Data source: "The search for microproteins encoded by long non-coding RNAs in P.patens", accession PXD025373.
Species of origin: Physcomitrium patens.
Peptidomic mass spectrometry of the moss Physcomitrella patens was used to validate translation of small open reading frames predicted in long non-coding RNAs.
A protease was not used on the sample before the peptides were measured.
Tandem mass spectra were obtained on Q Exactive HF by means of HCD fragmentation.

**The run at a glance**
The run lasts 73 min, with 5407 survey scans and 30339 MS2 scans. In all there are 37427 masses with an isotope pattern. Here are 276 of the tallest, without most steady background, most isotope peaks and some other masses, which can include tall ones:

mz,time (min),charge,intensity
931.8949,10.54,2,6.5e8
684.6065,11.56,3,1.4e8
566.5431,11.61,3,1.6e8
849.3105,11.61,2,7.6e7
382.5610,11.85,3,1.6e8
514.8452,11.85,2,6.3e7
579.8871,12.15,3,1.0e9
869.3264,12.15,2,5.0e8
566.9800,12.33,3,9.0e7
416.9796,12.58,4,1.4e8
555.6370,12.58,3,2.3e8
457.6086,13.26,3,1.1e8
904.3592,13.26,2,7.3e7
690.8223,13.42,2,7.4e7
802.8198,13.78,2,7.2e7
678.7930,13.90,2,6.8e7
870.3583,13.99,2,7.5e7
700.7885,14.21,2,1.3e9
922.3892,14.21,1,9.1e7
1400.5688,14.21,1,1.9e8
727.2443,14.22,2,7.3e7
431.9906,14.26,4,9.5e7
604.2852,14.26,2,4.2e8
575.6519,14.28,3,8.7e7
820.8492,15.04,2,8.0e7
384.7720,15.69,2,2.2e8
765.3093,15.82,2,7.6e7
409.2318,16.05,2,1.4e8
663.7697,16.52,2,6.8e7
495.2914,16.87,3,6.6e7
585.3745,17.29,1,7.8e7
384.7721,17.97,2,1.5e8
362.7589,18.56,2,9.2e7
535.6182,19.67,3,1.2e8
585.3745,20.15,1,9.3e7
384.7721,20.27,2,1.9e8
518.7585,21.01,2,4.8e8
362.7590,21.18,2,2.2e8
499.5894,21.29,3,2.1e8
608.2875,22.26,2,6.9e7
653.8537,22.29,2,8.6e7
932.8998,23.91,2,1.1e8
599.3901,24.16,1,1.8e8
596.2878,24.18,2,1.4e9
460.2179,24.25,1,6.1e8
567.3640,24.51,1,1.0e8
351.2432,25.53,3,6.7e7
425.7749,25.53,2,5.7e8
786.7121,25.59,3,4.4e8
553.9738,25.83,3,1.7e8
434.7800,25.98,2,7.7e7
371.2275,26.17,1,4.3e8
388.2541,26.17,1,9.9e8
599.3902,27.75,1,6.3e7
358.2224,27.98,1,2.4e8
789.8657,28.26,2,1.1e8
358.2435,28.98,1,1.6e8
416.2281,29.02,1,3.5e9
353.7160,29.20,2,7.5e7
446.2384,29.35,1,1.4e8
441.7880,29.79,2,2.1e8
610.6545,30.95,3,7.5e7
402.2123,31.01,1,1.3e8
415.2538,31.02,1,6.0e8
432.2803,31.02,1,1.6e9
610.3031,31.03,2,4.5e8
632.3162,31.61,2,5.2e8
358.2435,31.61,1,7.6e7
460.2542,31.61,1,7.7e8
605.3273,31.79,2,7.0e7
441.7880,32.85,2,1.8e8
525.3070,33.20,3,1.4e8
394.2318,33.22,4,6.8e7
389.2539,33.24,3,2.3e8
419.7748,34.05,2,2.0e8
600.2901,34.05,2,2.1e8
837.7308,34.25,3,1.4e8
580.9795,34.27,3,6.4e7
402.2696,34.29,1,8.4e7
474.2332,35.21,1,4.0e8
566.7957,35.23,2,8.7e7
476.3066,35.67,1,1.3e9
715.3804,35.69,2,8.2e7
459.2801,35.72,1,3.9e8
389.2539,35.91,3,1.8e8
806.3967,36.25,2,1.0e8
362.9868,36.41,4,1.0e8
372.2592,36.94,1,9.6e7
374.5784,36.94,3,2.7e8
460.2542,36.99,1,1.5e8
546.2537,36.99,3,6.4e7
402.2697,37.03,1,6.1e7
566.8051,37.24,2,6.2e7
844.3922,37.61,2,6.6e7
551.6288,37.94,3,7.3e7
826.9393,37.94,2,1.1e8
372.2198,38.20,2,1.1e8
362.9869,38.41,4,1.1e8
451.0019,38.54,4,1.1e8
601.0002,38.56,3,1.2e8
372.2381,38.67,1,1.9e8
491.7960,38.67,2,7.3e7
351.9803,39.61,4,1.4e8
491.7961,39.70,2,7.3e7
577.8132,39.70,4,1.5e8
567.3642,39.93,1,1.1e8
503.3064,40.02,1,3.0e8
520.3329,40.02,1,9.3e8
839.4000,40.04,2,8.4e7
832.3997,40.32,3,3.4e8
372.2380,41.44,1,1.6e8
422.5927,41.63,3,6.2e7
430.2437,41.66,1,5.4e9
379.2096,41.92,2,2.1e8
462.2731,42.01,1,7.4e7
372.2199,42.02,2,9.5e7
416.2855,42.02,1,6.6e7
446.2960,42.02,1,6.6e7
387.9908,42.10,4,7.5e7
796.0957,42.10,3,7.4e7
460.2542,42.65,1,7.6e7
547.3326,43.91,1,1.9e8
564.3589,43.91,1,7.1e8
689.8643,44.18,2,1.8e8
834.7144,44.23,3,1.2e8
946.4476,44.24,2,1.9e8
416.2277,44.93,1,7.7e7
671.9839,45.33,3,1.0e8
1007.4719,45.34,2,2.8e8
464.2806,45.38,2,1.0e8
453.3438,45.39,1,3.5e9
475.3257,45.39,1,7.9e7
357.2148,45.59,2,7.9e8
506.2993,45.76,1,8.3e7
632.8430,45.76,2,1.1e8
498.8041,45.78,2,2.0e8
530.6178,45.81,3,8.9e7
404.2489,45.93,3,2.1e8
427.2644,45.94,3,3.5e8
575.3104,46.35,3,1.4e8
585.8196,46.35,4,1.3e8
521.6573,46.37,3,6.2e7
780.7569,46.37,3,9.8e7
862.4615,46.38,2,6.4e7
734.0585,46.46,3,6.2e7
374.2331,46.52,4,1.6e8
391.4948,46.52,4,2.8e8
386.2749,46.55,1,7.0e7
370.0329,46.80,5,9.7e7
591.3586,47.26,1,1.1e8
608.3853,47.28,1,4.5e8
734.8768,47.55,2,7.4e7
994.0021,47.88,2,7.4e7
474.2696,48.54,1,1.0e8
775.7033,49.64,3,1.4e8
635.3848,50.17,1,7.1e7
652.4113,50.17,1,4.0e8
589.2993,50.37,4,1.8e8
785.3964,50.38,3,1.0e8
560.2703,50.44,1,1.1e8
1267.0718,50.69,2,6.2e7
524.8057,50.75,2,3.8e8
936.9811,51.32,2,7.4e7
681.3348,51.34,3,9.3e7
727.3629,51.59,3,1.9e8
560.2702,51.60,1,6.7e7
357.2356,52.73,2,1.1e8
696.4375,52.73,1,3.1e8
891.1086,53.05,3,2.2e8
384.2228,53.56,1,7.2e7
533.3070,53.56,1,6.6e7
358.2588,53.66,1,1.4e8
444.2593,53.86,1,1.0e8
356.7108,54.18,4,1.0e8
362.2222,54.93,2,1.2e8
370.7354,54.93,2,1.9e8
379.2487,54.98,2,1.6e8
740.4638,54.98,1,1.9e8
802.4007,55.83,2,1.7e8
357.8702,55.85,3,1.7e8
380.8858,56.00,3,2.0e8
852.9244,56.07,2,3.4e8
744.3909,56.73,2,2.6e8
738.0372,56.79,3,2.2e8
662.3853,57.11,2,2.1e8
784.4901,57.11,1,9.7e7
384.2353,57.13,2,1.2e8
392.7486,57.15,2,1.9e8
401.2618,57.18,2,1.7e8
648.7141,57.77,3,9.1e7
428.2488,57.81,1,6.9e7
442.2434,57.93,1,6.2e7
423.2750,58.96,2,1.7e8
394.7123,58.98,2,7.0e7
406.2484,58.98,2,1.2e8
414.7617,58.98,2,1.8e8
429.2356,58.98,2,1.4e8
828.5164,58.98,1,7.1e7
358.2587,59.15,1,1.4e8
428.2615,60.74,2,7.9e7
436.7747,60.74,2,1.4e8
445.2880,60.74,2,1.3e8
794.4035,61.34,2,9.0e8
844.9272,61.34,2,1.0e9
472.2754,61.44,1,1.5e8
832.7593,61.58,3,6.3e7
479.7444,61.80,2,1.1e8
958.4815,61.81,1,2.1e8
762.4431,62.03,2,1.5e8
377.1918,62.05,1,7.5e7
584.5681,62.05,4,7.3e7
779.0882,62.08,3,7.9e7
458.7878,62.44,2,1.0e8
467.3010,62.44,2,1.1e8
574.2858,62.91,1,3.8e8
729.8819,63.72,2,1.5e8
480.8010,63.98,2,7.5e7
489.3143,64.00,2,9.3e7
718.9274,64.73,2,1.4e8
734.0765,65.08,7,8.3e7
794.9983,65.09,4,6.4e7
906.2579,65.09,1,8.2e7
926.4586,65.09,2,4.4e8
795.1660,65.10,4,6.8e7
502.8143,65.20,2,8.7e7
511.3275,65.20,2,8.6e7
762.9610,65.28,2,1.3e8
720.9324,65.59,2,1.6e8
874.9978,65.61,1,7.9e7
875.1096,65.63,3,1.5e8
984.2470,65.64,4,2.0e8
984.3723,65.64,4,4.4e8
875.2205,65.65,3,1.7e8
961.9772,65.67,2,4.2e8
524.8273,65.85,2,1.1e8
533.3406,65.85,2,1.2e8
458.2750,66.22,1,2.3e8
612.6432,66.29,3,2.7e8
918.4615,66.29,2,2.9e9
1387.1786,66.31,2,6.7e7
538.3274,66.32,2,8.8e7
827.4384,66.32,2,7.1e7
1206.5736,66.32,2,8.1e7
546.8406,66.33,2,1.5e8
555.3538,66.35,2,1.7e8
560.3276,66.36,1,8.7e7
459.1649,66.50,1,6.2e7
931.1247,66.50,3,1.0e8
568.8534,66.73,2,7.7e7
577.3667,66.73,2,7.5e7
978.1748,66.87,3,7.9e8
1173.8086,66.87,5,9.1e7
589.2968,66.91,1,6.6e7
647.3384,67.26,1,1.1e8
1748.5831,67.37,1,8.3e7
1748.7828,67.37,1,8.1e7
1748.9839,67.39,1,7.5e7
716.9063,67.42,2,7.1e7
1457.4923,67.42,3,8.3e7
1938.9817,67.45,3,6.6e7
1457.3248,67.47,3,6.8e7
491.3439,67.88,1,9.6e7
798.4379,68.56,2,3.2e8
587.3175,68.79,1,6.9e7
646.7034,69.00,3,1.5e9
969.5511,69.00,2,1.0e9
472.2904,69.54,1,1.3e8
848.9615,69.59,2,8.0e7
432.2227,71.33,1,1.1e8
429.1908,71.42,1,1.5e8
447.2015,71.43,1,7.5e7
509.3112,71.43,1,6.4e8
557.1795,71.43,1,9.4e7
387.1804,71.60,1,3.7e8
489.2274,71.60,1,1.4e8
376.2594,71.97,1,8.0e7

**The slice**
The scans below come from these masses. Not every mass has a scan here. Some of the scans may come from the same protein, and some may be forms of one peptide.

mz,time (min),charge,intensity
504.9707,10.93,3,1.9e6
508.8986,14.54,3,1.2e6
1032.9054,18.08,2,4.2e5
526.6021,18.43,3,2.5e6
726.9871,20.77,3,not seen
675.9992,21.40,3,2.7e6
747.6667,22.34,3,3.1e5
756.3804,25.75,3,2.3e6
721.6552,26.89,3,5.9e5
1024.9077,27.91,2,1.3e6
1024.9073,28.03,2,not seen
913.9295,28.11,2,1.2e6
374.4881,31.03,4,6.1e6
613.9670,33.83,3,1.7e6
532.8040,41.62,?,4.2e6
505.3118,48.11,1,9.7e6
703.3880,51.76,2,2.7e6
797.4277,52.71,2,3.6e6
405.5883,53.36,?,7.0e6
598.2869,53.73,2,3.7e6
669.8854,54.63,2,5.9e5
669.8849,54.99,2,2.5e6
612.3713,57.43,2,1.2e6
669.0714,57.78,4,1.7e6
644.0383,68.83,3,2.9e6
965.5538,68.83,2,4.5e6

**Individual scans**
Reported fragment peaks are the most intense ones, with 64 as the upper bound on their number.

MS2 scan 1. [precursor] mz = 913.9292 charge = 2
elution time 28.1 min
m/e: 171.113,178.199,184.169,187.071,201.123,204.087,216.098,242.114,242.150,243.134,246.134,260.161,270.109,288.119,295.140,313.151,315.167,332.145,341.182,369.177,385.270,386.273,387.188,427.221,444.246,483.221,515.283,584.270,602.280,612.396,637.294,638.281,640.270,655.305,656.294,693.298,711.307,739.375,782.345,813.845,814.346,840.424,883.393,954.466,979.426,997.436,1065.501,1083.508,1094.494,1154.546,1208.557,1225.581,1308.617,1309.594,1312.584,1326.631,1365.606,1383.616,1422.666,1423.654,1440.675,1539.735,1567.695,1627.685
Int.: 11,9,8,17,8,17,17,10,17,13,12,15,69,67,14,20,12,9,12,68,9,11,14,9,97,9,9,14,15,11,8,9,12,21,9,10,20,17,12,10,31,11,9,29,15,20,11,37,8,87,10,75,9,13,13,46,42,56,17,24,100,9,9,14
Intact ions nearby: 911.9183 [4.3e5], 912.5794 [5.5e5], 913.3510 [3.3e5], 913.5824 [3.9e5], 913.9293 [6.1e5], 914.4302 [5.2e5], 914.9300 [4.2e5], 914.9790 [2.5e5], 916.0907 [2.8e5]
Putative peptide: DATVNTAAENTHSAPSQL
Assignment confidence: near certain
Fragment assignments:
| m/z | ion |
|---|---|
| 187.071 | b2 |
| 201.123 | internal TV |
| 216.098 | internal NT |
| 242.150 | y2-H2O |
| 243.134 | y2-NH3 |
| 260.161 | y2 |
| 270.109 | b3-H2O |
| 288.119 | b3 |
| 295.140 | internal PSQ-H2O |
| 313.151 | internal PSQ |
| 315.167 | internal TVN |
| 369.177 | b4-H2O |
| 387.188 | b4 |
| 427.221 | y4-NH3 |
| 444.246 | y4 |
| 483.221 | b5-H2O |
| 515.283 | y5 |
| 584.270 | b6-H2O |
| 602.280 | b6 |
| 655.305 | b7-H2O |
| 656.294 | b7-NH3 |
| 739.375 | y7 |
| 840.424 | y8 |
| 954.466 | y9 |
| 1065.501 | y10-H2O |
| 1083.508 | y10 |
| 1154.546 | y11 |
| 1208.557 | y12-NH3 |
| 1225.581 | y12 |
| 1308.617 | y13-H2O |
| 1309.594 | y13-NH3 |
| 1312.584 | b13 |
| 1326.631 | y13 |
| 1365.606 | b14-H2O |
| 1383.616 | b14 |
| 1422.666 | y14-H2O |
| 1423.654 | y14-NH3 |
| 1440.675 | y14 |
| 1539.735 | y15 |
| 1567.695 | b16 |

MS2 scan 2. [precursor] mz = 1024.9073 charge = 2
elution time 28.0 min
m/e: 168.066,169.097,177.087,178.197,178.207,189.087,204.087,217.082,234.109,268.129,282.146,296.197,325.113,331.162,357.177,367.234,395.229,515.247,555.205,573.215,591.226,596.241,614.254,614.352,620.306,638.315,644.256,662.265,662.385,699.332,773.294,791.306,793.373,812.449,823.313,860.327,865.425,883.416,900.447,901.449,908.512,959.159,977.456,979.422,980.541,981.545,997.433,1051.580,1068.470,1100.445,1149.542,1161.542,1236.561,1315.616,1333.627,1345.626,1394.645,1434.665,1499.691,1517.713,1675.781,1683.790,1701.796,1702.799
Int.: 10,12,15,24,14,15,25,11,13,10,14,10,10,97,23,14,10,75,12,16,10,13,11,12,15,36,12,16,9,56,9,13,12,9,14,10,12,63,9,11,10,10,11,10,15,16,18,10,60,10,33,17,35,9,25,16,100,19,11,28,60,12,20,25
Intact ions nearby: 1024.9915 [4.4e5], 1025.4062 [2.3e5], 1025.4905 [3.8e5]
Putative peptide: DSSETAAESATGTTDTMDTSA
Assignment confidence: very likely
Fragment assignments:
| m/z | ion |
|---|---|
| 177.087 | y2 |
| 573.215 | b6-H2O |
| 591.226 | b6 |
| 644.256 | b7-H2O |
| 662.265 | b7 |
| 773.294 | b8-H2O |
| 791.306 | b8 |
| 823.313 | y8-H2O |
| 860.327 | b9-H2O |
| 1100.445 | y11 |
Another precursor seems to contribute: NSSHSTPQSAAPAPTPVVAASA, 2+, precursor 1024.51. Ions: b6 614.254, y7 614.352, y9 812.449, y11 980.541, b10 997.433, y12 1051.580, b11 1068.470, b13 1236.561, b15 1434.665

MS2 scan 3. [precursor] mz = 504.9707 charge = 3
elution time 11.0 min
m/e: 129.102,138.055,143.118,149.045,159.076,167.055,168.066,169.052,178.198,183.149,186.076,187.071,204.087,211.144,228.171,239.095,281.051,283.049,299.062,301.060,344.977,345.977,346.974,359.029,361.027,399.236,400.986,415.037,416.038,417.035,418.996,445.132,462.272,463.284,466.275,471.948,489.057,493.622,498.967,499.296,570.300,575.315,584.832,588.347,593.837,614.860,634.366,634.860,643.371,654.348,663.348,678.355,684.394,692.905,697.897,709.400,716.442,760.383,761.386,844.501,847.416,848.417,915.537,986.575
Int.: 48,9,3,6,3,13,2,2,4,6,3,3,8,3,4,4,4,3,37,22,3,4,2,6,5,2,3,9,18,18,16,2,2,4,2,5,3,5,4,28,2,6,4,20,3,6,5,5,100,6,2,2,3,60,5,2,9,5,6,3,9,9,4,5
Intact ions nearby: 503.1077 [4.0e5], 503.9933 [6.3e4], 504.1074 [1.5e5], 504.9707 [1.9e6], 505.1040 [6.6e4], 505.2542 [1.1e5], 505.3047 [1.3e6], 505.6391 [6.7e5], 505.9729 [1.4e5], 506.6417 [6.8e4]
Putative peptide: KVGGGKAAQKGSRVAV
Assignment confidence: near certain
Fragment assignments:
| m/z | ion |
|---|---|
| 211.144 | b2-NH3 |
| 228.171 | b2 |
| 399.236 | b5 |
| 462.272 | y15^3 |
| 463.284 | b10^2 |
| 498.967 | precursor-H2O^3 |
| 499.296 | precursor-NH3^3 |
| 588.347 | y6 |
| 614.860 | y13^2 |
| 634.366 | y14-H2O^2 |
| 634.860 | y14-NH3^2 |
| 643.371 | y14^2 |
| 684.394 | y15-NH3^2 |
| 692.905 | y15^2 |
| 716.442 | y7 |
| 844.501 | y8 |
| 915.537 | y9 |
| 986.575 | y10 |

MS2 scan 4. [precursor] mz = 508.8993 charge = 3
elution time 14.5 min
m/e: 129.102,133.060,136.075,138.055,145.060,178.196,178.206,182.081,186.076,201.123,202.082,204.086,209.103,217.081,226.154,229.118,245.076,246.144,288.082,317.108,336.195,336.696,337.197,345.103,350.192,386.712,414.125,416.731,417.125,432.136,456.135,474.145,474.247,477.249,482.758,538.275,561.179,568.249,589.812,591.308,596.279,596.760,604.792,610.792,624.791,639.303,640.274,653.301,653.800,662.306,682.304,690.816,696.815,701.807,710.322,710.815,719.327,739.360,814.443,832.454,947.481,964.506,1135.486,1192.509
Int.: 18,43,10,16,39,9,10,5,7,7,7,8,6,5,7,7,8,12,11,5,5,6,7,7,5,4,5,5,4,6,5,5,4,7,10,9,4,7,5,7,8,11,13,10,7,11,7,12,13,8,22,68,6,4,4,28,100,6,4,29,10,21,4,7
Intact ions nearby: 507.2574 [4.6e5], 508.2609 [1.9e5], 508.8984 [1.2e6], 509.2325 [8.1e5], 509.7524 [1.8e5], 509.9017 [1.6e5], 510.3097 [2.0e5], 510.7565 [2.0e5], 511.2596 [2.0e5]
Putative peptide: SGGDDEPKKSYDLN
Assignment confidence: near certain
Fragment assignments:
| m/z | ion |
|---|---|
| 133.060 | y1 |
| 136.075 | imm(Y) |
| 145.060 | b2 |
| 202.082 | b3 |
| 217.081 | internal DE-CO |
| 226.154 | internal PK |
| 229.118 | y2-NH3 |
| 245.076 | internal DE |
| 246.144 | y2 |
| 288.082 | internal GDD |
| 317.108 | b4 |
| 345.103 | internal GGDD |
| 414.125 | b5-H2O |
| 417.125 | internal GDDE |
| 432.136 | b5 |
| 474.247 | y8-NH3^2 |
| 482.758 | y8^2 |
| 538.275 | y9-H2O^2 |
| 561.179 | b6 |
| 596.279 | y10-NH3^2 |
| 604.792 | y10^2 |
| 640.274 | b12^2 |
| 653.301 | y11-H2O^2 |
| 653.800 | y11-H2O^2 isotope |
| 662.306 | y11^2 |
| 682.304 | y12-NH3^2 |
| 690.816 | y12^2 |
| 696.815 | b13^2 |
| 710.322 | y13-H2O^2 |
| 710.815 | y13-NH3^2 |
| 719.327 | y13^2 |
| 739.360 | y6 |
| 947.481 | y8-NH3 |
| 964.506 | y8 |

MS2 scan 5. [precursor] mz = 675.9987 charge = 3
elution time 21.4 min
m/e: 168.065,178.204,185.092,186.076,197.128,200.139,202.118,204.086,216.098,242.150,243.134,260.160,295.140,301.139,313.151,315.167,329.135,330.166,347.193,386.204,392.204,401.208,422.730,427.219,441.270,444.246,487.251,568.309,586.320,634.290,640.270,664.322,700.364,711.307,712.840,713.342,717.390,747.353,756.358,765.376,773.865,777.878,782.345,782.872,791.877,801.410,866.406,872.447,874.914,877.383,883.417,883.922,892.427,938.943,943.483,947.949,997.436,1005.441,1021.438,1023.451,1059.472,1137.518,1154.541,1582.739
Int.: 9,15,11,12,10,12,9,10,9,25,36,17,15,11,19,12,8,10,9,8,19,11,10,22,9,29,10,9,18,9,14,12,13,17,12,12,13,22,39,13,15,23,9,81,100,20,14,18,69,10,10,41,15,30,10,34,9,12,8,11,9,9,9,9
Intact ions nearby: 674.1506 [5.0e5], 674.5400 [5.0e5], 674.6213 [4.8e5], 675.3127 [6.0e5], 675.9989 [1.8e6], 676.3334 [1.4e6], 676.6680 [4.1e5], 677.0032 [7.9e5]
Against scan 1, the neutral mass is about 199.13 Da heavier. The peaks in common include scan 1's y2, y4 and y11. Moved by the same mass: that scan's b2 to 386.204 (b4 here), b3 to 487.251 (b5 here), b4 to 586.320 (b6 here), b6 to 801.410 (b8 here), b14 to 1582.739 (b16 here).
Putative peptide: AKDATVNTAAENTHSAPSQL
Assignment confidence: near certain
Fragment assignments:
| m/z | ion |
|---|---|
| 185.092 | b4-NH3^2 |
| 200.139 | b2 |
| 216.098 | internal NT |
| 242.150 | y2-H2O |
| 243.134 | y2-NH3 |
| 260.160 | y2 |
| 295.140 | internal PSQ-H2O |
| 313.151 | internal PSQ |
| 315.167 | b3 |
| 330.166 | y3-NH3 |
| 347.193 | y3 |
| 386.204 | b4 |
| 392.204 | b8-H2O^2 |
| 401.208 | b8^2 |
| 427.219 | y4-NH3 |
| 444.246 | y4 |
| 487.251 | b5 |
| 568.309 | b6-H2O |
| 586.320 | b6 |
| 700.364 | b7 |
| 712.840 | b14^2 |
| 713.342 | b14^2 isotope |
| 747.353 | b15-H2O^2 |
| 756.358 | b15^2 |
| 782.872 | b16-H2O^2 |
| 791.877 | b16^2 |
| 801.410 | b8 |
| 872.447 | b9 |
| 874.914 | b18-H2O^2 |
| 883.922 | b18^2 |
| 938.943 | b19-H2O^2 |
| 943.483 | b10 |
| 947.949 | b19^2 |
| 1137.518 | y11-NH3 |
| 1154.541 | y11 |
| 1582.739 | b16 |

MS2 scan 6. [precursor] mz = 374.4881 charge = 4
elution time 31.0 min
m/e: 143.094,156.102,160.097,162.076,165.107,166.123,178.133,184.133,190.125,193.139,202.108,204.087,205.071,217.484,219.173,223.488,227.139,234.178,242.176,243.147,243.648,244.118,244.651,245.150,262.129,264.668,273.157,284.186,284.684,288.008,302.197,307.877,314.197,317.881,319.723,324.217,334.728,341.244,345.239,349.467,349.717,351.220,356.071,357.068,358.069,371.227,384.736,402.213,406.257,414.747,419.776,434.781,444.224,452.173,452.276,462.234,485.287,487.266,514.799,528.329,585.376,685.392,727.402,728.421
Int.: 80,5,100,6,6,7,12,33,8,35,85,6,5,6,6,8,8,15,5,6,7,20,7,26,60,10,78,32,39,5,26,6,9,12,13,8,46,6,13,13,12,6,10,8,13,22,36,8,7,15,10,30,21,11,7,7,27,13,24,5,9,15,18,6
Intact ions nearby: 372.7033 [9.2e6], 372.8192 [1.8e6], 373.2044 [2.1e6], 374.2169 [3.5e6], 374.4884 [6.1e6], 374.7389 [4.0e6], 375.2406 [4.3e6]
Putative peptide: unassigned

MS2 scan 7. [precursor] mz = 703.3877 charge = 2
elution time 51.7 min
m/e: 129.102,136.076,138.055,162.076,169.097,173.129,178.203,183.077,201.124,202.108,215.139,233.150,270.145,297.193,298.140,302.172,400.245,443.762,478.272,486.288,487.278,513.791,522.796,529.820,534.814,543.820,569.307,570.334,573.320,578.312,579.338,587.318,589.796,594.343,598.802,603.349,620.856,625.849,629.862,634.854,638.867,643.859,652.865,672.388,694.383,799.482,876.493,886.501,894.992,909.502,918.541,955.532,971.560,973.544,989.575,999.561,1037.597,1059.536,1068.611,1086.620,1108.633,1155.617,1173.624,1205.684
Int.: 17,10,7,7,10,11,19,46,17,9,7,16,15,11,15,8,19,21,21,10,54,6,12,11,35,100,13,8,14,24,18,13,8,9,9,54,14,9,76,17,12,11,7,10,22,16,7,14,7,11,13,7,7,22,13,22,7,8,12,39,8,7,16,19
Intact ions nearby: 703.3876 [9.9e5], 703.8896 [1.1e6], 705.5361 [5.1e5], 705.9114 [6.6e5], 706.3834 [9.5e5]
Putative peptide: [Acetyl]-SAPAKKGGFLSSLT
Assignment confidence: near certain
Fragment assignments:
| m/z | ion |
|---|---|
| 183.077 | b2-H2O |
| 215.139 | y2-H2O |
| 233.150 | y2 |
| 270.145 | a3 |
| 297.193 | internal PAK |
| 298.140 | b3 |
| 302.172 | y3-H2O |
| 578.312 | b12-H2O^2 |
| 587.318 | b12^2 |
| 594.343 | y12-H2O^2 |
| 603.349 | y12^2 |
| 629.862 | y13-H2O^2 |
| 634.854 | b13-H2O^2 |
| 638.867 | y13^2 |
| 643.859 | b13^2 |
| 694.383 | precursor-H2O^2 |
| 909.502 | y9 |
| 971.560 | a10 |
| 999.561 | b10 |
| 1037.597 | y10 |
| 1108.633 | y11 |
| 1155.617 | b12-H2O |
| 1173.624 | b12 |
| 1205.684 | y12 |

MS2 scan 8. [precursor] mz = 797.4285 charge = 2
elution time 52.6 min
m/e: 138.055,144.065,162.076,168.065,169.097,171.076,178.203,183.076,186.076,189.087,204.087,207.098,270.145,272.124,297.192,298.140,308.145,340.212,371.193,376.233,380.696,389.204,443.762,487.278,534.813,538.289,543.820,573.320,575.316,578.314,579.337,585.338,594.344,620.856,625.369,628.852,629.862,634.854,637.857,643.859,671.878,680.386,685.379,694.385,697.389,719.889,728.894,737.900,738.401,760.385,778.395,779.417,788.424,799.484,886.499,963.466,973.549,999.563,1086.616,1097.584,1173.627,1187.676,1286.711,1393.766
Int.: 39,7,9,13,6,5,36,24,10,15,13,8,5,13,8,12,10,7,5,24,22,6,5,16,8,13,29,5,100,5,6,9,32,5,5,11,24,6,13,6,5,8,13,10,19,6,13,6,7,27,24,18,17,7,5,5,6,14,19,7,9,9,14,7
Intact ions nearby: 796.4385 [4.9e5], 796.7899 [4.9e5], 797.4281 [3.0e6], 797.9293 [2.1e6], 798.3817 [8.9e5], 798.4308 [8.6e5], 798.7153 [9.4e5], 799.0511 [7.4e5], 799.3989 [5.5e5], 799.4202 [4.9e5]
Against scan 7, the neutral mass is about 188.08 Da heavier. Shared peaks include that scan's b3, b10, b12 and b13^2. Shifted by that mass, divided by the ion's charge: that scan's y9 to 1097.584 (y11 here), y12 to 1393.766 (y14 here), y12^2 to 697.389 (y14^2 here).
Putative peptide: [Acetyl]-SAPAKKGGFLSSLTST
Assignment confidence: near certain
Fragment assignments:
| m/z | ion |
|---|---|
| 183.076 | b2-H2O |
| 189.087 | y2-H2O |
| 207.098 | y2 |
| 270.145 | a3 |
| 297.192 | internal PAK |
| 298.140 | b3 |
| 308.145 | y3 |
| 389.204 | internal SSLT |
| 578.314 | b12-H2O^2 |
| 625.369 | b6 |
| 634.854 | b13-H2O^2 |
| 643.859 | b13^2 |
| 685.379 | b14-H2O^2 |
| 694.385 | b14^2 |
| 697.389 | y14^2 |
| 728.894 | b15-H2O^2 |
| 737.900 | b15^2 |
| 738.401 | b15^2 isotope |
| 788.424 | precursor-H2O^2 |
| 999.563 | b10 |
| 1097.584 | y11 |
| 1173.627 | b12 |
| 1286.711 | b13 |
| 1393.766 | y14 |

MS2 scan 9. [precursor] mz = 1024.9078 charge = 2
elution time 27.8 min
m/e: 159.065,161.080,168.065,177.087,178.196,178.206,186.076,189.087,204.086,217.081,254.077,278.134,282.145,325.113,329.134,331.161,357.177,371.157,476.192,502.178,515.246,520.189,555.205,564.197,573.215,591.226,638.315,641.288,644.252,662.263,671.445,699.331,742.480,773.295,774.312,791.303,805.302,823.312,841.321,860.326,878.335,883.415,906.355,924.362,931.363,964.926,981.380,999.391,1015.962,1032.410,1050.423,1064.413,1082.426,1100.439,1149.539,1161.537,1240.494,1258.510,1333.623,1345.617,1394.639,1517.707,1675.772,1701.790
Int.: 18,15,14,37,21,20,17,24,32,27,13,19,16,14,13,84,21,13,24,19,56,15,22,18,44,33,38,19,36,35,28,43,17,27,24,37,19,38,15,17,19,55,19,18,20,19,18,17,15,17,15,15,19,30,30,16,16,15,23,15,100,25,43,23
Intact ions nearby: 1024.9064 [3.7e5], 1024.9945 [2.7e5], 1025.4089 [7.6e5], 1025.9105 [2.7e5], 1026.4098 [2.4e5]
Same precursor as scan 2 and at about the same time. Recurring here: scan 2's b6, b7, b8, y2 and y11.
Putative peptide: DSSETAAESATGTTDTMDTSA
Assignment confidence: near certain
Fragment assignments:
| m/z | ion |
|---|---|
| 177.087 | y2 |
| 278.134 | y3 |
| 331.161 | internal ATGT |
| 502.178 | b5-H2O |
| 520.189 | b5 |
| 573.215 | b6-H2O |
| 591.226 | b6 |
| 644.252 | b7-H2O |
| 662.263 | b7 |
| 773.295 | b8-H2O |
| 791.303 | b8 |
| 823.312 | y8-H2O |
| 841.321 | y8 |
| 860.326 | b9-H2O |
| 878.335 | b9 |
| 924.362 | y9-H2O |
| 931.363 | b10-H2O |
| 981.380 | y10-H2O |
| 999.391 | y10 |
| 1032.410 | b11-H2O |
| 1050.423 | b11 |
| 1082.426 | y11-H2O |
| 1100.439 | y11 |
| 1240.494 | y13-H2O |
| 1258.510 | y13 |

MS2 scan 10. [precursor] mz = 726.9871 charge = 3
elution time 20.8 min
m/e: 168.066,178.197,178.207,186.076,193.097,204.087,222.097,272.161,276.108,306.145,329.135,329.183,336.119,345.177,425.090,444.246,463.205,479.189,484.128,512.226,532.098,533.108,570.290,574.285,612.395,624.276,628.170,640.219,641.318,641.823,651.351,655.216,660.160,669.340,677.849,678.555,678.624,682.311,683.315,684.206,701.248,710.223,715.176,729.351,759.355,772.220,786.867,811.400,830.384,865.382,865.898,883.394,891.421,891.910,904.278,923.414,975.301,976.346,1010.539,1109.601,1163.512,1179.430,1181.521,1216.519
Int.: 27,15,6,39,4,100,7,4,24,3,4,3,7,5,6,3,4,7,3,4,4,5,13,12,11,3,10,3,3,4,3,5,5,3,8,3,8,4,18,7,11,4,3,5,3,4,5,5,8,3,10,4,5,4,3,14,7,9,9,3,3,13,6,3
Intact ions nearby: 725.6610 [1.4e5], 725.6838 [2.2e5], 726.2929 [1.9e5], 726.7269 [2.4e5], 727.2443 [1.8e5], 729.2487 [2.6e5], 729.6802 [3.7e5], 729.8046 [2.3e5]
Putative peptide: [Acetyl]-AGYDASDAANQGKADAHRTM[Oxidation]A
Assignment confidence: very likely
Fragment assignments:
| m/z | ion |
|---|---|
| 306.145 | a3 |
| 729.351 | y14^2 |
| 786.867 | y15^2 |
| 830.384 | y16^2 |
| 865.898 | y17^2 |
| 891.421 | y18-CH4SO^2 |
| 923.414 | y18^2 |

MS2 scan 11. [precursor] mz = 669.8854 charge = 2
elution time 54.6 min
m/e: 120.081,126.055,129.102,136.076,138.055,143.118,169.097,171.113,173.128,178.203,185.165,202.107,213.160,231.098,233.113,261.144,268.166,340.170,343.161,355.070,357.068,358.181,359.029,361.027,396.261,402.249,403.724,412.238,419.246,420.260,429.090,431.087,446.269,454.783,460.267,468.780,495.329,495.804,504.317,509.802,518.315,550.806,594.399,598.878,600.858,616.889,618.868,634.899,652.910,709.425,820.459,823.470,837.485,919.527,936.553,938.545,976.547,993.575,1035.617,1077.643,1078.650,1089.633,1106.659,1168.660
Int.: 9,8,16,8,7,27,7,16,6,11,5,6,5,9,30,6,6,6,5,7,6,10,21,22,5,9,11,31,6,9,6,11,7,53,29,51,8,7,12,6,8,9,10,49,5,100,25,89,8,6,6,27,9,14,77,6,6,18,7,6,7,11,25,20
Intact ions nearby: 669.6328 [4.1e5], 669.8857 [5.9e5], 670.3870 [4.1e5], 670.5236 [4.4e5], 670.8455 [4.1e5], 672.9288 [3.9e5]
Putative peptide: AVPAVKVVDNLVD
Assignment confidence: very likely
Fragment assignments:
| m/z | ion |
|---|---|
| 143.118 | a2 |
| 171.113 | b2 |
| 233.113 | y2 |
| 268.166 | b3 |
| 420.260 | b5-H2O |
| 976.547 | b10-NH3 |
| 993.575 | b10 |
| 1089.633 | b11-NH3 |
| 1106.659 | b11 |
| 1168.660 | y11 |

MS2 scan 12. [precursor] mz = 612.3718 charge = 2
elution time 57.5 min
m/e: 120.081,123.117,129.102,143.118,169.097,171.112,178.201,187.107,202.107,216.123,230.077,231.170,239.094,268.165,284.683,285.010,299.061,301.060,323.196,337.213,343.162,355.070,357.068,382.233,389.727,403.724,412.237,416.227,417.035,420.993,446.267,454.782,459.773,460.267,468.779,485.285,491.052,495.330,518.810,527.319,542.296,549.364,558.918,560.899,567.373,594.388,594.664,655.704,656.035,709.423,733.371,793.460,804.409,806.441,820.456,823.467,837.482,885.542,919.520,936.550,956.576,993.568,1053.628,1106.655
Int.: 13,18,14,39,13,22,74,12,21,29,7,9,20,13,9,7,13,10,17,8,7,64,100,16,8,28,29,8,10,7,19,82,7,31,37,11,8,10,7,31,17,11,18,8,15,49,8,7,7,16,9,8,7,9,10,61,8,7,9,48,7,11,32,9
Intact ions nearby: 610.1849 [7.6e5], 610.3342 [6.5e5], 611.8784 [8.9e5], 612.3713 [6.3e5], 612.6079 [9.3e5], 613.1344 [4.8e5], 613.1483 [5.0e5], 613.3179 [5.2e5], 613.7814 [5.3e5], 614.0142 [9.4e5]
Compared with scan 11, the neutral mass is about 115.03 Da lighter. Recurring here: scan 11's b2, b3, b10 and b11. Moved by the same mass: that scan's y11 to 1053.628 (y10 here).
Putative peptide: AVPAVKVVDNLV
Assignment confidence: very likely
Fragment assignments:
| m/z | ion |
|---|---|
| 143.118 | a2 |
| 171.112 | b2 |
| 231.170 | y2 |
| 268.165 | b3 |
| 527.319 | y10^2 |
| 885.542 | y8 |
| 956.576 | y9 |
| 993.568 | b10 |
| 1053.628 | y10 |
| 1106.655 | b11 |

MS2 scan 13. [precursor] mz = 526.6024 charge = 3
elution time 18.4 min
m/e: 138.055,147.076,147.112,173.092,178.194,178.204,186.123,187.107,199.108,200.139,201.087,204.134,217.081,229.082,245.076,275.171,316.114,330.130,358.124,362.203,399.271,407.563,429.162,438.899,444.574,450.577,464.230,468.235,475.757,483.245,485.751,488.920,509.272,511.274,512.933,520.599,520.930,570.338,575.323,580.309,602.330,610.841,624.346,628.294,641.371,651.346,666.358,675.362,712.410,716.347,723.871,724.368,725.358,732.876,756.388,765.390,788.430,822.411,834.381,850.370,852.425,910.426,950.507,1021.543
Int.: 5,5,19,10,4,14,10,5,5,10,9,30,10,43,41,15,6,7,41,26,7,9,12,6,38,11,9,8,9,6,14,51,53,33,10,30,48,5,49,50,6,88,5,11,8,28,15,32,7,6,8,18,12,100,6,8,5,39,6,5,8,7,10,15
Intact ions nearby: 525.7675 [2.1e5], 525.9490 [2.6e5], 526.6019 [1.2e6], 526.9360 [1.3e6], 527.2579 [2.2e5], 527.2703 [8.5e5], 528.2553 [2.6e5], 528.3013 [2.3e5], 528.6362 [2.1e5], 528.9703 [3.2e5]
Putative peptide: [Acetyl]-ADEAKAKGNAAFSAGK
Assignment confidence: near certain
Fragment assignments:
| m/z | ion |
|---|---|
| 147.112 | y1 |
| 173.092 | y4-NH3^2 |
| 186.123 | y2-H2O |
| 187.107 | y2-NH3 |
| 200.139 | internal AK |
| 201.087 | a2 |
| 204.134 | y2 |
| 217.081 | internal DE-CO |
| 229.082 | b2 |
| 245.076 | internal DE |
| 275.171 | y3 |
| 316.114 | internal DEA |
| 330.130 | a3 |
| 358.124 | b3 |
| 362.203 | y4 |
| 399.271 | internal AKAK |
| 407.563 | y13^3 |
| 429.162 | b4 |
| 450.577 | y14^3 |
| 464.230 | b9^2 |
| 475.757 | y10^2 |
| 488.920 | y15^3 |
| 509.272 | y5 |
| 511.274 | y11^2 |
| 520.599 | precursor-H2O^3 |
| 520.930 | precursor-NH3^3 |
| 575.323 | y12^2 |
| 580.309 | y6 |
| 602.330 | y13-NH3^2 |
| 610.841 | y13^2 |
| 628.294 | b6 |
| 651.346 | y7 |
| 666.358 | y14-H2O^2 |
| 675.362 | y14^2 |
| 716.347 | b15^2 |
| 723.871 | y15-H2O^2 |
| 724.368 | y15-NH3^2 |
| 732.876 | y15^2 |
| 756.388 | b7 |
| 765.390 | y8 |
| 822.411 | y9 |
| 910.426 | b9-NH3 |
| 950.507 | y10 |
| 1021.543 | y11 |

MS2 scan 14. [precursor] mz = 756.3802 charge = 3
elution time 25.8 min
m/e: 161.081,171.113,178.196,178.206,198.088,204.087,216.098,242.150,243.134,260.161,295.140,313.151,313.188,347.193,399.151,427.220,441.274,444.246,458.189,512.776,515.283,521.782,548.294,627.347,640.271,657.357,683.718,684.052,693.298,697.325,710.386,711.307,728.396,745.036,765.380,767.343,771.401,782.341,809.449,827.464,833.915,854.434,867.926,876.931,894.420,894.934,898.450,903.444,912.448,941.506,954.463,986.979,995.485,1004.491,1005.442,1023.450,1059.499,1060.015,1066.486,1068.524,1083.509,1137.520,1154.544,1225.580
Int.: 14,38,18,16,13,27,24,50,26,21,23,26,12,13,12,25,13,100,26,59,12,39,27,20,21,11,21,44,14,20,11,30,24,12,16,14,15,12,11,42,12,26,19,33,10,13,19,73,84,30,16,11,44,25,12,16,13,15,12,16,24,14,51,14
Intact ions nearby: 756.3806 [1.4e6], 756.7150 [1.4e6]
Against scan 5, the neutral mass is about 241.14 Da heavier. The peaks in common include that scan's y2, y3, y4 and y11. Shifted by that mass, divided by the ion's charge: that scan's b4 to 627.347 (b7 here), b5 to 728.396 (b8 here), b6 to 827.464 (b9 here), b7 to 941.506 (b10 here), b8^2 to 521.782 (b11^2 here).
Putative peptide: AVAAKDATVNTAAENTHSAPSQL
Assignment confidence: near certain
Fragment assignments:
| m/z | ion |
|---|---|
| 171.113 | b2 |
| 198.088 | internal NT-H2O |
| 216.098 | internal NT |
| 242.150 | b3 |
| 243.134 | y2-NH3 |
| 260.161 | y2 |
| 295.140 | internal PSQ-H2O |
| 313.151 | internal PSQ |
| 313.188 | b4 |
| 347.193 | y3 |
| 427.220 | y4-NH3 |
| 444.246 | y4 |
| 512.776 | b11-H2O^2 |
| 515.283 | y5 |
| 521.782 | b11^2 |
| 548.294 | b12-H2O^2 |
| 627.347 | b7 |
| 710.386 | b8-H2O |
| 728.396 | b8 |
| 809.449 | b9-H2O |
| 827.464 | b9 |
| 867.926 | b18-H2O^2 |
| 876.931 | b18^2 |
| 903.444 | b19-H2O^2 |
| 912.448 | b19^2 |
| 941.506 | b10 |
| 954.463 | y9 |
| 995.485 | b21-H2O^2 |
| 1004.491 | b21^2 |
| 1060.015 | b22-NH3^2 |
| 1066.486 | y10-NH3 |
| 1068.524 | b22^2 |
| 1083.509 | y10 |
| 1137.520 | y11-NH3 |
| 1154.544 | y11 |
| 1225.580 | y12 |

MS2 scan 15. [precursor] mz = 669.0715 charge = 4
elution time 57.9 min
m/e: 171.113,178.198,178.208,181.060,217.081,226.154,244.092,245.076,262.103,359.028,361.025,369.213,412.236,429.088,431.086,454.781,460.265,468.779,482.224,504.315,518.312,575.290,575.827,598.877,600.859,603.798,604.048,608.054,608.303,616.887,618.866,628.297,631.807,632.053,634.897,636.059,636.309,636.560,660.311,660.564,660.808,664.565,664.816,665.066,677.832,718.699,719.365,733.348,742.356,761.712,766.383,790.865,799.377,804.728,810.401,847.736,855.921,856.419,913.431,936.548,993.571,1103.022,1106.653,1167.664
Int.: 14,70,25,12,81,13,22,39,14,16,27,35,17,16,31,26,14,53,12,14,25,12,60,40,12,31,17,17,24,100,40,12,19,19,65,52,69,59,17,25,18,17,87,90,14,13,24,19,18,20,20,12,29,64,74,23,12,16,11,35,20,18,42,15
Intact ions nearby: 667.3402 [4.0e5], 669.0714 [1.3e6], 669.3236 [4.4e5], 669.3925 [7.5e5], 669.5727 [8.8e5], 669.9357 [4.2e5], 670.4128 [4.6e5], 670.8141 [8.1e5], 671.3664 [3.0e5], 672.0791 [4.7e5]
Putative peptide: DEPKKSYDLNEVIERVTHEEEN
Assignment confidence: near certain
Fragment assignments:
| m/z | ion |
|---|---|
| 217.081 | a2 |
| 244.092 | y2-H2O |
| 245.076 | b2 |
| 262.103 | y2 |
| 482.224 | b8^2 |
| 608.054 | y20^4 |
| 608.303 | y20^4 isotope |
| 628.297 | y10^2 |
| 660.311 | b11^2 |
| 660.808 | b11^2 isotope |
| 664.565 | precursor-H2O^4 |
| 664.816 | precursor-NH3^4 |
| 665.066 | precursor-NH3^4 isotope |
| 677.832 | y11^2 |
| 718.699 | b18^3 |
| 733.348 | y12-H2O^2 |
| 742.356 | y12^2 |
| 761.712 | b19^3 |
| 766.383 | b13^2 |
| 790.865 | y13-NH3^2 |
| 799.377 | y13^2 |
| 804.728 | b20^3 |
| 810.401 | y20^3 |
| 847.736 | b21^3 |
| 855.921 | y14^2 |
| 856.419 | y14^2 isotope |
| 913.431 | y15^2 |

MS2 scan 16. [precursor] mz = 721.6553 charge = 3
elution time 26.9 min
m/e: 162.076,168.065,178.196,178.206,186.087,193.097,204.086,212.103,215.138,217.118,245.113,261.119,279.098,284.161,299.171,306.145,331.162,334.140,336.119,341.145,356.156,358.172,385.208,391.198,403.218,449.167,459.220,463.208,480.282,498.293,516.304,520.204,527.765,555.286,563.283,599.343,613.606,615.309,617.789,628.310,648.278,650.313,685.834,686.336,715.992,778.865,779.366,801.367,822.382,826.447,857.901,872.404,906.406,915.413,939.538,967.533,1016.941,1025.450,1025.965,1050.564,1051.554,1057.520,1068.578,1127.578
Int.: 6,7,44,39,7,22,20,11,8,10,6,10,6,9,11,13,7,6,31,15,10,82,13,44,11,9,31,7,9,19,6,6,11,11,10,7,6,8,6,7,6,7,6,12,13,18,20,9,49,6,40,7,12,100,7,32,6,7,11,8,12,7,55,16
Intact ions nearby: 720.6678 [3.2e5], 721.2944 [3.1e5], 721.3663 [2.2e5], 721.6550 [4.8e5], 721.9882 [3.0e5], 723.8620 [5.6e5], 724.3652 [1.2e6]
Compared with scan 10, the neutral mass is about 16.00 Da lighter. Moved by the same mass, divided by the ion's charge: scan 10's y15^2 to 778.865, y16^2 to 822.382, y17^2 to 857.901, y18^2 to 915.413.
Putative peptide: [Acetyl]-AGYDASDAANQGKADAHRTMA
Assignment confidence: near certain
Fragment assignments:
| m/z | ion |
|---|---|
| 306.145 | a3 |
| 334.140 | b3 |
| 336.119 | internal GYD |
| 449.167 | b4 |
| 520.204 | b5 |
| 615.309 | y5 |
| 650.313 | y12^2 |
| 685.834 | y13^2 |
| 686.336 | y6 |
| 778.865 | y15^2 |
| 779.366 | y15^2 isotope |
| 801.367 | y7 |
| 822.382 | y16^2 |
| 857.901 | y17^2 |
| 872.404 | y8 |
| 906.406 | y18-H2O^2 |
| 915.413 | y18^2 |
| 1016.941 | y20-NH3^2 |
| 1025.450 | y20^2 |
| 1057.520 | y10 |

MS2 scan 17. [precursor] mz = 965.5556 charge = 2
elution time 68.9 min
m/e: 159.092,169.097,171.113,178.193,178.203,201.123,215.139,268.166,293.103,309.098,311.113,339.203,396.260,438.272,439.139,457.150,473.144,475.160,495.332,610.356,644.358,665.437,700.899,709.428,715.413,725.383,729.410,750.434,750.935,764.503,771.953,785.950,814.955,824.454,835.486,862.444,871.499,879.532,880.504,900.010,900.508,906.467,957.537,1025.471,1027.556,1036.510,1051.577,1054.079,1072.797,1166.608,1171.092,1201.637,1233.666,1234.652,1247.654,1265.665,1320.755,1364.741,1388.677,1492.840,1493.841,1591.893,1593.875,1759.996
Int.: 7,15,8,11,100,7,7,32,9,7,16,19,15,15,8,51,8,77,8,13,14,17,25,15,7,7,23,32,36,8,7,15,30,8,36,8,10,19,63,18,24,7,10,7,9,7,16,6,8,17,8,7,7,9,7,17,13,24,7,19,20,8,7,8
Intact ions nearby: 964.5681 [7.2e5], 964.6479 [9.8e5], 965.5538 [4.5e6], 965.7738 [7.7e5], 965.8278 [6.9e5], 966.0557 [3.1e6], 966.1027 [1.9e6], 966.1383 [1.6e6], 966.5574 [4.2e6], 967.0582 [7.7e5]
Relative to scan 11, this peptide measures about 591.34 Da heavier. Shared peaks include that scan's b2 and b3. Moved by the same mass: that scan's y2 to 824.454 (y7 here), y11 to 1759.996 (y16 here).
Putative peptide: AVPAVKVVDNLVDHLVEL
Assignment confidence: near certain
Fragment assignments:
| m/z | ion |
|---|---|
| 171.113 | b2 |
| 268.166 | b3 |
| 339.203 | b4 |
| 396.260 | internal PAVK |
| 438.272 | b5 |
| 495.332 | internal PAVKV |
| 610.356 | y5 |
| 665.437 | b7 |
| 725.383 | y6 |
| 729.410 | b14^2 |
| 764.503 | b8 |
| 785.950 | b15^2 |
| 824.454 | y7 |
| 835.486 | b16^2 |
| 871.499 | y16-H2O^2 |
| 879.532 | b9 |
| 880.504 | y16^2 |
| 900.010 | b17^2 |
| 900.508 | b17^2 isotope |
| 1051.577 | y9 |
| 1166.608 | y10 |
| 1247.654 | y11-H2O |
| 1265.665 | y11 |
| 1320.755 | b13 |
| 1364.741 | y12 |
| 1492.840 | y13 |
| 1493.841 | y13 isotope |
| 1591.893 | y14 |
| 1759.996 | y16 |

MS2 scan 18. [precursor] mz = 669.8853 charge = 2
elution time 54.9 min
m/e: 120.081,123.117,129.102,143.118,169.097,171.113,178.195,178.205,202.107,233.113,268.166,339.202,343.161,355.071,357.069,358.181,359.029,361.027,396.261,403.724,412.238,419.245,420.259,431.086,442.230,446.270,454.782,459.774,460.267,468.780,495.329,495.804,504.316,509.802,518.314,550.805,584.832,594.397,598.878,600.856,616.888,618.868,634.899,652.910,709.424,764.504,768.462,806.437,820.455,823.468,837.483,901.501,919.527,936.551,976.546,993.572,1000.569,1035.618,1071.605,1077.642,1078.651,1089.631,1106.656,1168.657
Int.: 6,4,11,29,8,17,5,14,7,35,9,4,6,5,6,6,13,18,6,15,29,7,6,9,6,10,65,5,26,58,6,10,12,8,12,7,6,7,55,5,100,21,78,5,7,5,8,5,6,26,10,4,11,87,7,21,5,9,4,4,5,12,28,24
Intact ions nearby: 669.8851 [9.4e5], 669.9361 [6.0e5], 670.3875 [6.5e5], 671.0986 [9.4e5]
The same precursor as scan 11 and at about the same time. The peaks in common include scan 11's b2, b3, b10, b11, y2 and y11.
Putative peptide: AVPAVKVVDNLVD
Assignment confidence: near certain
Fragment assignments:
| m/z | ion |
|---|---|
| 143.118 | a2 |
| 171.113 | b2 |
| 233.113 | y2 |
| 268.166 | b3 |
| 339.202 | b4 |
| 343.161 | internal DNL |
| 396.261 | internal PAVK |
| 420.259 | b5-H2O |
| 442.230 | y4-H2O |
| 495.329 | internal PAVKV |
| 584.832 | y11^2 |
| 594.397 | internal PAVKVV |
| 764.504 | b8 |
| 901.501 | y8 |
| 976.546 | b10-NH3 |
| 993.572 | b10 |
| 1000.569 | y9 |
| 1071.605 | y10 |
| 1089.631 | b11-NH3 |
| 1106.656 | b11 |
| 1168.657 | y11 |

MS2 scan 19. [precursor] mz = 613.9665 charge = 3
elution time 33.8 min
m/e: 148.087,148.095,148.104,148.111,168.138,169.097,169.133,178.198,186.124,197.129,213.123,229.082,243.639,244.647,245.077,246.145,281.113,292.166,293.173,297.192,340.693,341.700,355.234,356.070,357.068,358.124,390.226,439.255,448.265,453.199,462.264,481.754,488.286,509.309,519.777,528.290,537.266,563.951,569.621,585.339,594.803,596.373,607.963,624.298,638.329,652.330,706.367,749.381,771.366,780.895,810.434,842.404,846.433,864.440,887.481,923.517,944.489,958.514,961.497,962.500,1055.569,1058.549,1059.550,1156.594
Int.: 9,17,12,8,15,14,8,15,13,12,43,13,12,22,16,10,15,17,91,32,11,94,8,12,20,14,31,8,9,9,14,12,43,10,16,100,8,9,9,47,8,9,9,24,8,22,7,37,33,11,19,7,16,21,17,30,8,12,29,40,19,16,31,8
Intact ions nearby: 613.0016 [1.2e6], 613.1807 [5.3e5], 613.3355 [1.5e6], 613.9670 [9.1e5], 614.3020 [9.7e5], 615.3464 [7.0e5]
Compared with scan 13, this peptide measures about 262.09 Da heavier. Shared peaks include that scan's b2 and b3. Moved by the same mass, divided by the ion's charge: scan 13's y3 to 537.266 (y5 here), y4 to 624.298 (y6 here), y5 to 771.366 (y7 here), y6 to 842.404 (y8 here), y12^2 to 706.367 (y14^2 here).
Putative peptide: [Acetyl]-ADEAKAKGNAAFSAGKFD
Assignment confidence: very likely
Fragment assignments:
| m/z | ion |
|---|---|
| 229.082 | b2 |
| 281.113 | y2 |
| 358.124 | b3 |
| 537.266 | y5 |
| 607.963 | precursor-H2O^3 |
| 624.298 | y6 |
| 706.367 | y14^2 |
| 771.366 | y7 |
| 842.404 | y8 |
Another precursor seems to contribute: VPPPPPPPPPPEEPAKPP, 3+, precursor 613.00. Ions: b2 197.129, y2 213.123, b5 488.286, y5 509.309, b6 585.339, y8 864.440, y9 961.497, y10 1058.549

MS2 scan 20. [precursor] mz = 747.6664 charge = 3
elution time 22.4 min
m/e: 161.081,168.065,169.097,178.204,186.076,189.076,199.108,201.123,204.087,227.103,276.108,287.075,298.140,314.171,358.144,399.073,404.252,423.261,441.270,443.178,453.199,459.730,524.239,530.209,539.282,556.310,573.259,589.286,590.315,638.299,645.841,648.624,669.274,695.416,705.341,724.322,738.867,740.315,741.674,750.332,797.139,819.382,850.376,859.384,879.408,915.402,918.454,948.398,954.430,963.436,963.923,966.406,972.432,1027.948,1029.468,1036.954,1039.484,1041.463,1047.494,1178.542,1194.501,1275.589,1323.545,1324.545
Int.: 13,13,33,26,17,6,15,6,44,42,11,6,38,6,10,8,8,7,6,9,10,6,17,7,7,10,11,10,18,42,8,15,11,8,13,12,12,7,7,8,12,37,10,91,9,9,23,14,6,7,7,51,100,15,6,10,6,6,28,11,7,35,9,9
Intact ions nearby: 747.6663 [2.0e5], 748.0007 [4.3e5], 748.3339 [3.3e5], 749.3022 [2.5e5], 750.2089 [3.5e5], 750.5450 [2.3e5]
Putative peptide: APEPEPESEPMEVNDGEKEK
Assignment confidence: near certain
Fragment assignments:
| m/z | ion |
|---|---|
| 169.097 | b2 |
| 199.108 | internal PE-CO |
| 227.103 | internal PE |
| 298.140 | b3 |
| 358.144 | internal EPM |
| 404.252 | y3 |
| 443.178 | internal EPES |
| 453.199 | internal PEPE |
| 459.730 | y8^2 |
| 524.239 | b5 |
| 590.315 | y5 |
| 638.299 | y11^2 |
| 648.624 | y17^3 |
| 669.274 | internal PEPESE |
| 705.341 | y6 |
| 750.332 | b7 |
| 819.382 | y7 |
| 850.376 | y15-H2O^2 |
| 859.384 | y15^2 |
| 918.454 | y8 |
| 948.398 | b9-H2O |
| 963.923 | y17-NH3^2 |
| 966.406 | b9 |
| 972.432 | y17^2 |
| 1027.948 | y18-H2O^2 |
| 1036.954 | y18^2 |
| 1047.494 | y9 |
| 1178.542 | y10 |
| 1194.501 | b11 |
| 1275.589 | y11 |
| 1323.545 | b12 |
| 1324.545 | b12 isotope |

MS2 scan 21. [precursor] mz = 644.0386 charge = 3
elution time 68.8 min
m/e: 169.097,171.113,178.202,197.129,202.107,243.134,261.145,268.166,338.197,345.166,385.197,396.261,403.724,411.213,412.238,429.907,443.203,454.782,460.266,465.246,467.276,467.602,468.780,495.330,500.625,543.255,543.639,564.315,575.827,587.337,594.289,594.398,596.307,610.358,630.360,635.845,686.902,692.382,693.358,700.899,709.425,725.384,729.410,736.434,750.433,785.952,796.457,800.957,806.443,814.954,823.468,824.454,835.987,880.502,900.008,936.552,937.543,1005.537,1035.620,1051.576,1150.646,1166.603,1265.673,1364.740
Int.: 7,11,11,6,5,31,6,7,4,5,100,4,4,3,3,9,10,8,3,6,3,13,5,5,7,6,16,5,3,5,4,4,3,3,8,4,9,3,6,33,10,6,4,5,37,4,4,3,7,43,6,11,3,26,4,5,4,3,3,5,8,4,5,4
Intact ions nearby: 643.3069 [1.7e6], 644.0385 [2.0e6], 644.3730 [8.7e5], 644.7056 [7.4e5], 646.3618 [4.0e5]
Same neutral mass as scan 17, at another charge and at about the same time. Shared peaks include that scan's y5, y6, y7, y9, y10, y11, y12 and y16^2.
Putative peptide: AVPAVKVVDNLVDHLVEL
Assignment confidence: near certain
Fragment assignments:
| m/z | ion |
|---|---|
| 171.113 | b2 |
| 243.134 | y2-H2O |
| 261.145 | y2 |
| 268.166 | b3 |
| 396.261 | internal PAVK |
| 403.724 | y7-H2O^2 |
| 460.266 | y8-H2O^2 |
| 465.246 | internal LVDH |
| 495.330 | internal PAVKV |
| 587.337 | y16^3 |
| 594.398 | internal PAVKVV |
| 610.358 | y5 |
| 725.384 | y6 |
| 729.410 | b14^2 |
| 785.952 | b15^2 |
| 796.457 | y14^2 |
| 806.443 | y7-H2O |
| 823.468 | y15-NH3^2 |
| 824.454 | y7 |
| 880.502 | y16^2 |
| 900.008 | b17^2 |
| 937.543 | y8 |
| 1051.576 | y9 |
| 1166.603 | y10 |
| 1265.673 | y11 |
| 1364.740 | y12 |

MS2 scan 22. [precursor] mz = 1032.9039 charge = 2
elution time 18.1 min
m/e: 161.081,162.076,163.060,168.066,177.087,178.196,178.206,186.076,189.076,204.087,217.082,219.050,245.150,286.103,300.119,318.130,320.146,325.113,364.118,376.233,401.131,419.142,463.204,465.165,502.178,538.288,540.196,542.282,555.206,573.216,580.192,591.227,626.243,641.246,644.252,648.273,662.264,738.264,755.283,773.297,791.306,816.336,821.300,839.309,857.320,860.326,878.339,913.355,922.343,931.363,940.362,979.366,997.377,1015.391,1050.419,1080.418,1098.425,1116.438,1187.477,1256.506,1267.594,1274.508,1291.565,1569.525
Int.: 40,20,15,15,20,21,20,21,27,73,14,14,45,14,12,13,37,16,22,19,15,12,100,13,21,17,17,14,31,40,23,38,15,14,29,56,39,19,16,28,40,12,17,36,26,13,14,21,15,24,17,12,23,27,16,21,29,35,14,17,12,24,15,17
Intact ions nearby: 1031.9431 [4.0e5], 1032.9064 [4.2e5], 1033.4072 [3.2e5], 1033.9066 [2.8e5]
Compared with scan 9, the neutral mass is about 15.99 Da heavier. The peaks in common include scan 9's b6, b7, b8, b9, b11 and y2. Shifted by that mass: scan 9's y8 to 857.320, y10 to 1015.391, y11 to 1116.438, y13 to 1274.508.
Putative peptide: DSSETAAESATGTTDTM[Oxidation]DTSA
Assignment confidence: near certain
Fragment assignments:
| m/z | ion |
|---|---|
| 177.087 | y2 |
| 217.082 | internal SE |
| 300.119 | internal SET-H2O |
| 318.130 | internal SET |
| 364.118 | internal DTM[Oxidation] |
| 401.131 | b4-H2O |
| 419.142 | b4 |
| 465.165 | internal TDTM[Oxidation] |
| 502.178 | b5-H2O |
| 540.196 | y5 |
| 573.216 | b6-H2O |
| 591.227 | b6 |
| 641.246 | y6 |
| 644.252 | b7-H2O |
| 662.264 | b7 |
| 738.264 | y7-H2O |
| 773.297 | b8-H2O |
| 791.306 | b8 |
| 839.309 | y8-H2O |
| 857.320 | y8 |
| 860.326 | b9-H2O |
| 878.339 | b9 |
| 931.363 | b10-H2O |
| 940.362 | y9-H2O |
| 997.377 | y10-H2O |
| 1015.391 | y10 |
| 1050.419 | b11 |
| 1098.425 | y11-H2O |
| 1116.438 | y11 |
| 1187.477 | y12 |
| 1256.506 | y13-H2O |
| 1274.508 | y13 |

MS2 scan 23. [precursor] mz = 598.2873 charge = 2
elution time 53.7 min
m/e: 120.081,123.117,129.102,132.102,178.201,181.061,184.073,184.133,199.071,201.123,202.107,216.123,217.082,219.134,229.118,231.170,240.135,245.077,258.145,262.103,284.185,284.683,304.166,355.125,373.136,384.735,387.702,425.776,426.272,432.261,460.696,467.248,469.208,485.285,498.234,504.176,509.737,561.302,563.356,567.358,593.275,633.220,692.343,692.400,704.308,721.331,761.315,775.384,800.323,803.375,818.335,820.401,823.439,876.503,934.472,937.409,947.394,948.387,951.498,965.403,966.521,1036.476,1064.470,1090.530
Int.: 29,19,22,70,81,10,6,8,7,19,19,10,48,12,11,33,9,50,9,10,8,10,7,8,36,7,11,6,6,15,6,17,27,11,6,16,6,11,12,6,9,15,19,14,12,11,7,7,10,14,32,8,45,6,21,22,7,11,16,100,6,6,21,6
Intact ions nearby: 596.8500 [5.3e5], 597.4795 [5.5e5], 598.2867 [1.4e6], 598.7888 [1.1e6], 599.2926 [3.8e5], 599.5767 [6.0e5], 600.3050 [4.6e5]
Putative peptide: DEQMEKGFVL
Assignment confidence: very likely
Fragment assignments:
| m/z | ion |
|---|---|
| 120.081 | imm(F) |
| 132.102 | y1 |
| 217.082 | a2 |
| 231.170 | y2 |
| 240.135 | internal EK-H2O |
| 245.077 | b2 |
| 258.145 | internal EK |
| 304.166 | internal GFV |
| 355.125 | b3-H2O |
| 373.136 | b3 |
| 432.261 | internal KGFV |
| 467.248 | y8-H2O^2 |
| 504.176 | b4 |
| 563.356 | y5 |
| 633.220 | b5 |
| 692.400 | y6 |
| 761.315 | b6 |
| 800.323 | b7-H2O |
| 818.335 | b7 |
| 823.439 | y7 |
| 934.472 | y8-NH3 |
| 937.409 | a8 |
| 947.394 | b8-H2O |
| 951.498 | y8 |
| 965.403 | b8 |
| 1036.476 | a9 |
| 1064.470 | b9 |

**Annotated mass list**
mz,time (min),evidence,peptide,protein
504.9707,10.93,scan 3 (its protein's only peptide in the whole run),KVGGGKAAQKGSRVAV,peptidylprolyl isomerase (A0A2K1J2P2) (rests on one peptide)
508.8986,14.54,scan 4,SGGDDEPKKSYDLN,Uncharacterized protein (A0A2K1KEF1)
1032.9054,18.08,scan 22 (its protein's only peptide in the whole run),DSSETAAESATGTTDTM[Oxidation]DTSA,ERBB-3 BINDING PROTEIN 1 (A9TMB0) (rests on one peptide)
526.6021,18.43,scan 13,[Acetyl]-ADEAKAKGNAAFSAGK,STI1 domain-containing protein (A0A2K1JVG5)
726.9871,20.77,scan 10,[Acetyl]-AGYDASDAANQGKADAHRTM[Oxidation]A,Uncharacterized protein (A9TYA1)
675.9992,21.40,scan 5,AKDATVNTAAENTHSAPSQL,Uncharacterized protein (A9TYA1)
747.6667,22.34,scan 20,APEPEPESEPMEVNDGEKEK,a variant or close relative of STI1 domain-containing protein (A0A2K1JVG5)
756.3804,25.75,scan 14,AVAAKDATVNTAAENTHSAPSQL,Uncharacterized protein (A9TYA1)
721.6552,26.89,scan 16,[Acetyl]-AGYDASDAANQGKADAHRTMA,Uncharacterized protein (A9TYA1)
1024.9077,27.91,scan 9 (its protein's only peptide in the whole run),DSSETAAESATGTTDTMDTSA,ERBB-3 BINDING PROTEIN 1 (A9TMB0) (rests on one peptide)
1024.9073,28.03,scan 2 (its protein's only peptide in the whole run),DSSETAAESATGTTDTMDTSA,ERBB-3 BINDING PROTEIN 1 (A9TMB0) (rests on one peptide)
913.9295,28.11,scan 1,DATVNTAAENTHSAPSQL,Uncharacterized protein (A9TYA1)
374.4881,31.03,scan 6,unknown,-
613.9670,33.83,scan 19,[Acetyl]-ADEAKAKGNAAFSAGKFD,STI1 domain-containing protein (A0A2K1JVG5)
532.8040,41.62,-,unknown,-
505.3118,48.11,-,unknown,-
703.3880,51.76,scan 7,[Acetyl]-SAPAKKGGFLSSLT,Oxysterol-binding protein (A9T0Z3)
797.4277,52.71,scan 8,[Acetyl]-SAPAKKGGFLSSLTST,Oxysterol-binding protein (A9T0Z3)
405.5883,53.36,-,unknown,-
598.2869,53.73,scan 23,DEQMEKGFVL,-
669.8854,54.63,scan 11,AVPAVKVVDNLVD,Uncharacterized protein (A0A2K1JV78)
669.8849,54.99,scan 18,AVPAVKVVDNLVD,Uncharacterized protein (A0A2K1JV78)
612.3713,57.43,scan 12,AVPAVKVVDNLV,Uncharacterized protein (A0A2K1JV78)
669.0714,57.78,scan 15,DEPKKSYDLNEVIERVTHEEEN,Uncharacterized protein (A0A2K1KEF1)
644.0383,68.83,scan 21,AVPAVKVVDNLVDHLVEL,Uncharacterized protein (A0A2K1JV78)
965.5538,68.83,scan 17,AVPAVKVVDNLVDHLVEL,Uncharacterized protein (A0A2K1JV78)

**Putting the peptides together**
- Scans 1, 5, 10, 14 and 16: 4 peptides of Uncharacterized protein (LOC112286218, A9TYA1). These scans cover residues 2-22 and 342-364 of its 364 residues.
- Scans 4 and 15: 2 peptides of Uncharacterized protein (LOC112283261, A0A2K1KEF1). These scans cover residues 77-102 of its 296 residues.
- Scans 7 and 8: 2 peptides of Oxysterol-binding protein (LOC112294598, A9T0Z3). These scans cover residues 2-17 of its 472 residues.
- Scans 11, 12, 17, 18 and 21: 3 peptides of Uncharacterized protein (PHYPA_015203, A0A2K1JV78). These scans cover residues 30-47 of its 148 residues.
- Scans 13, 19 and 20: 3 peptides of STI1 domain-containing protein (LOC112288661, A0A2K1JVG5) or of its close relatives.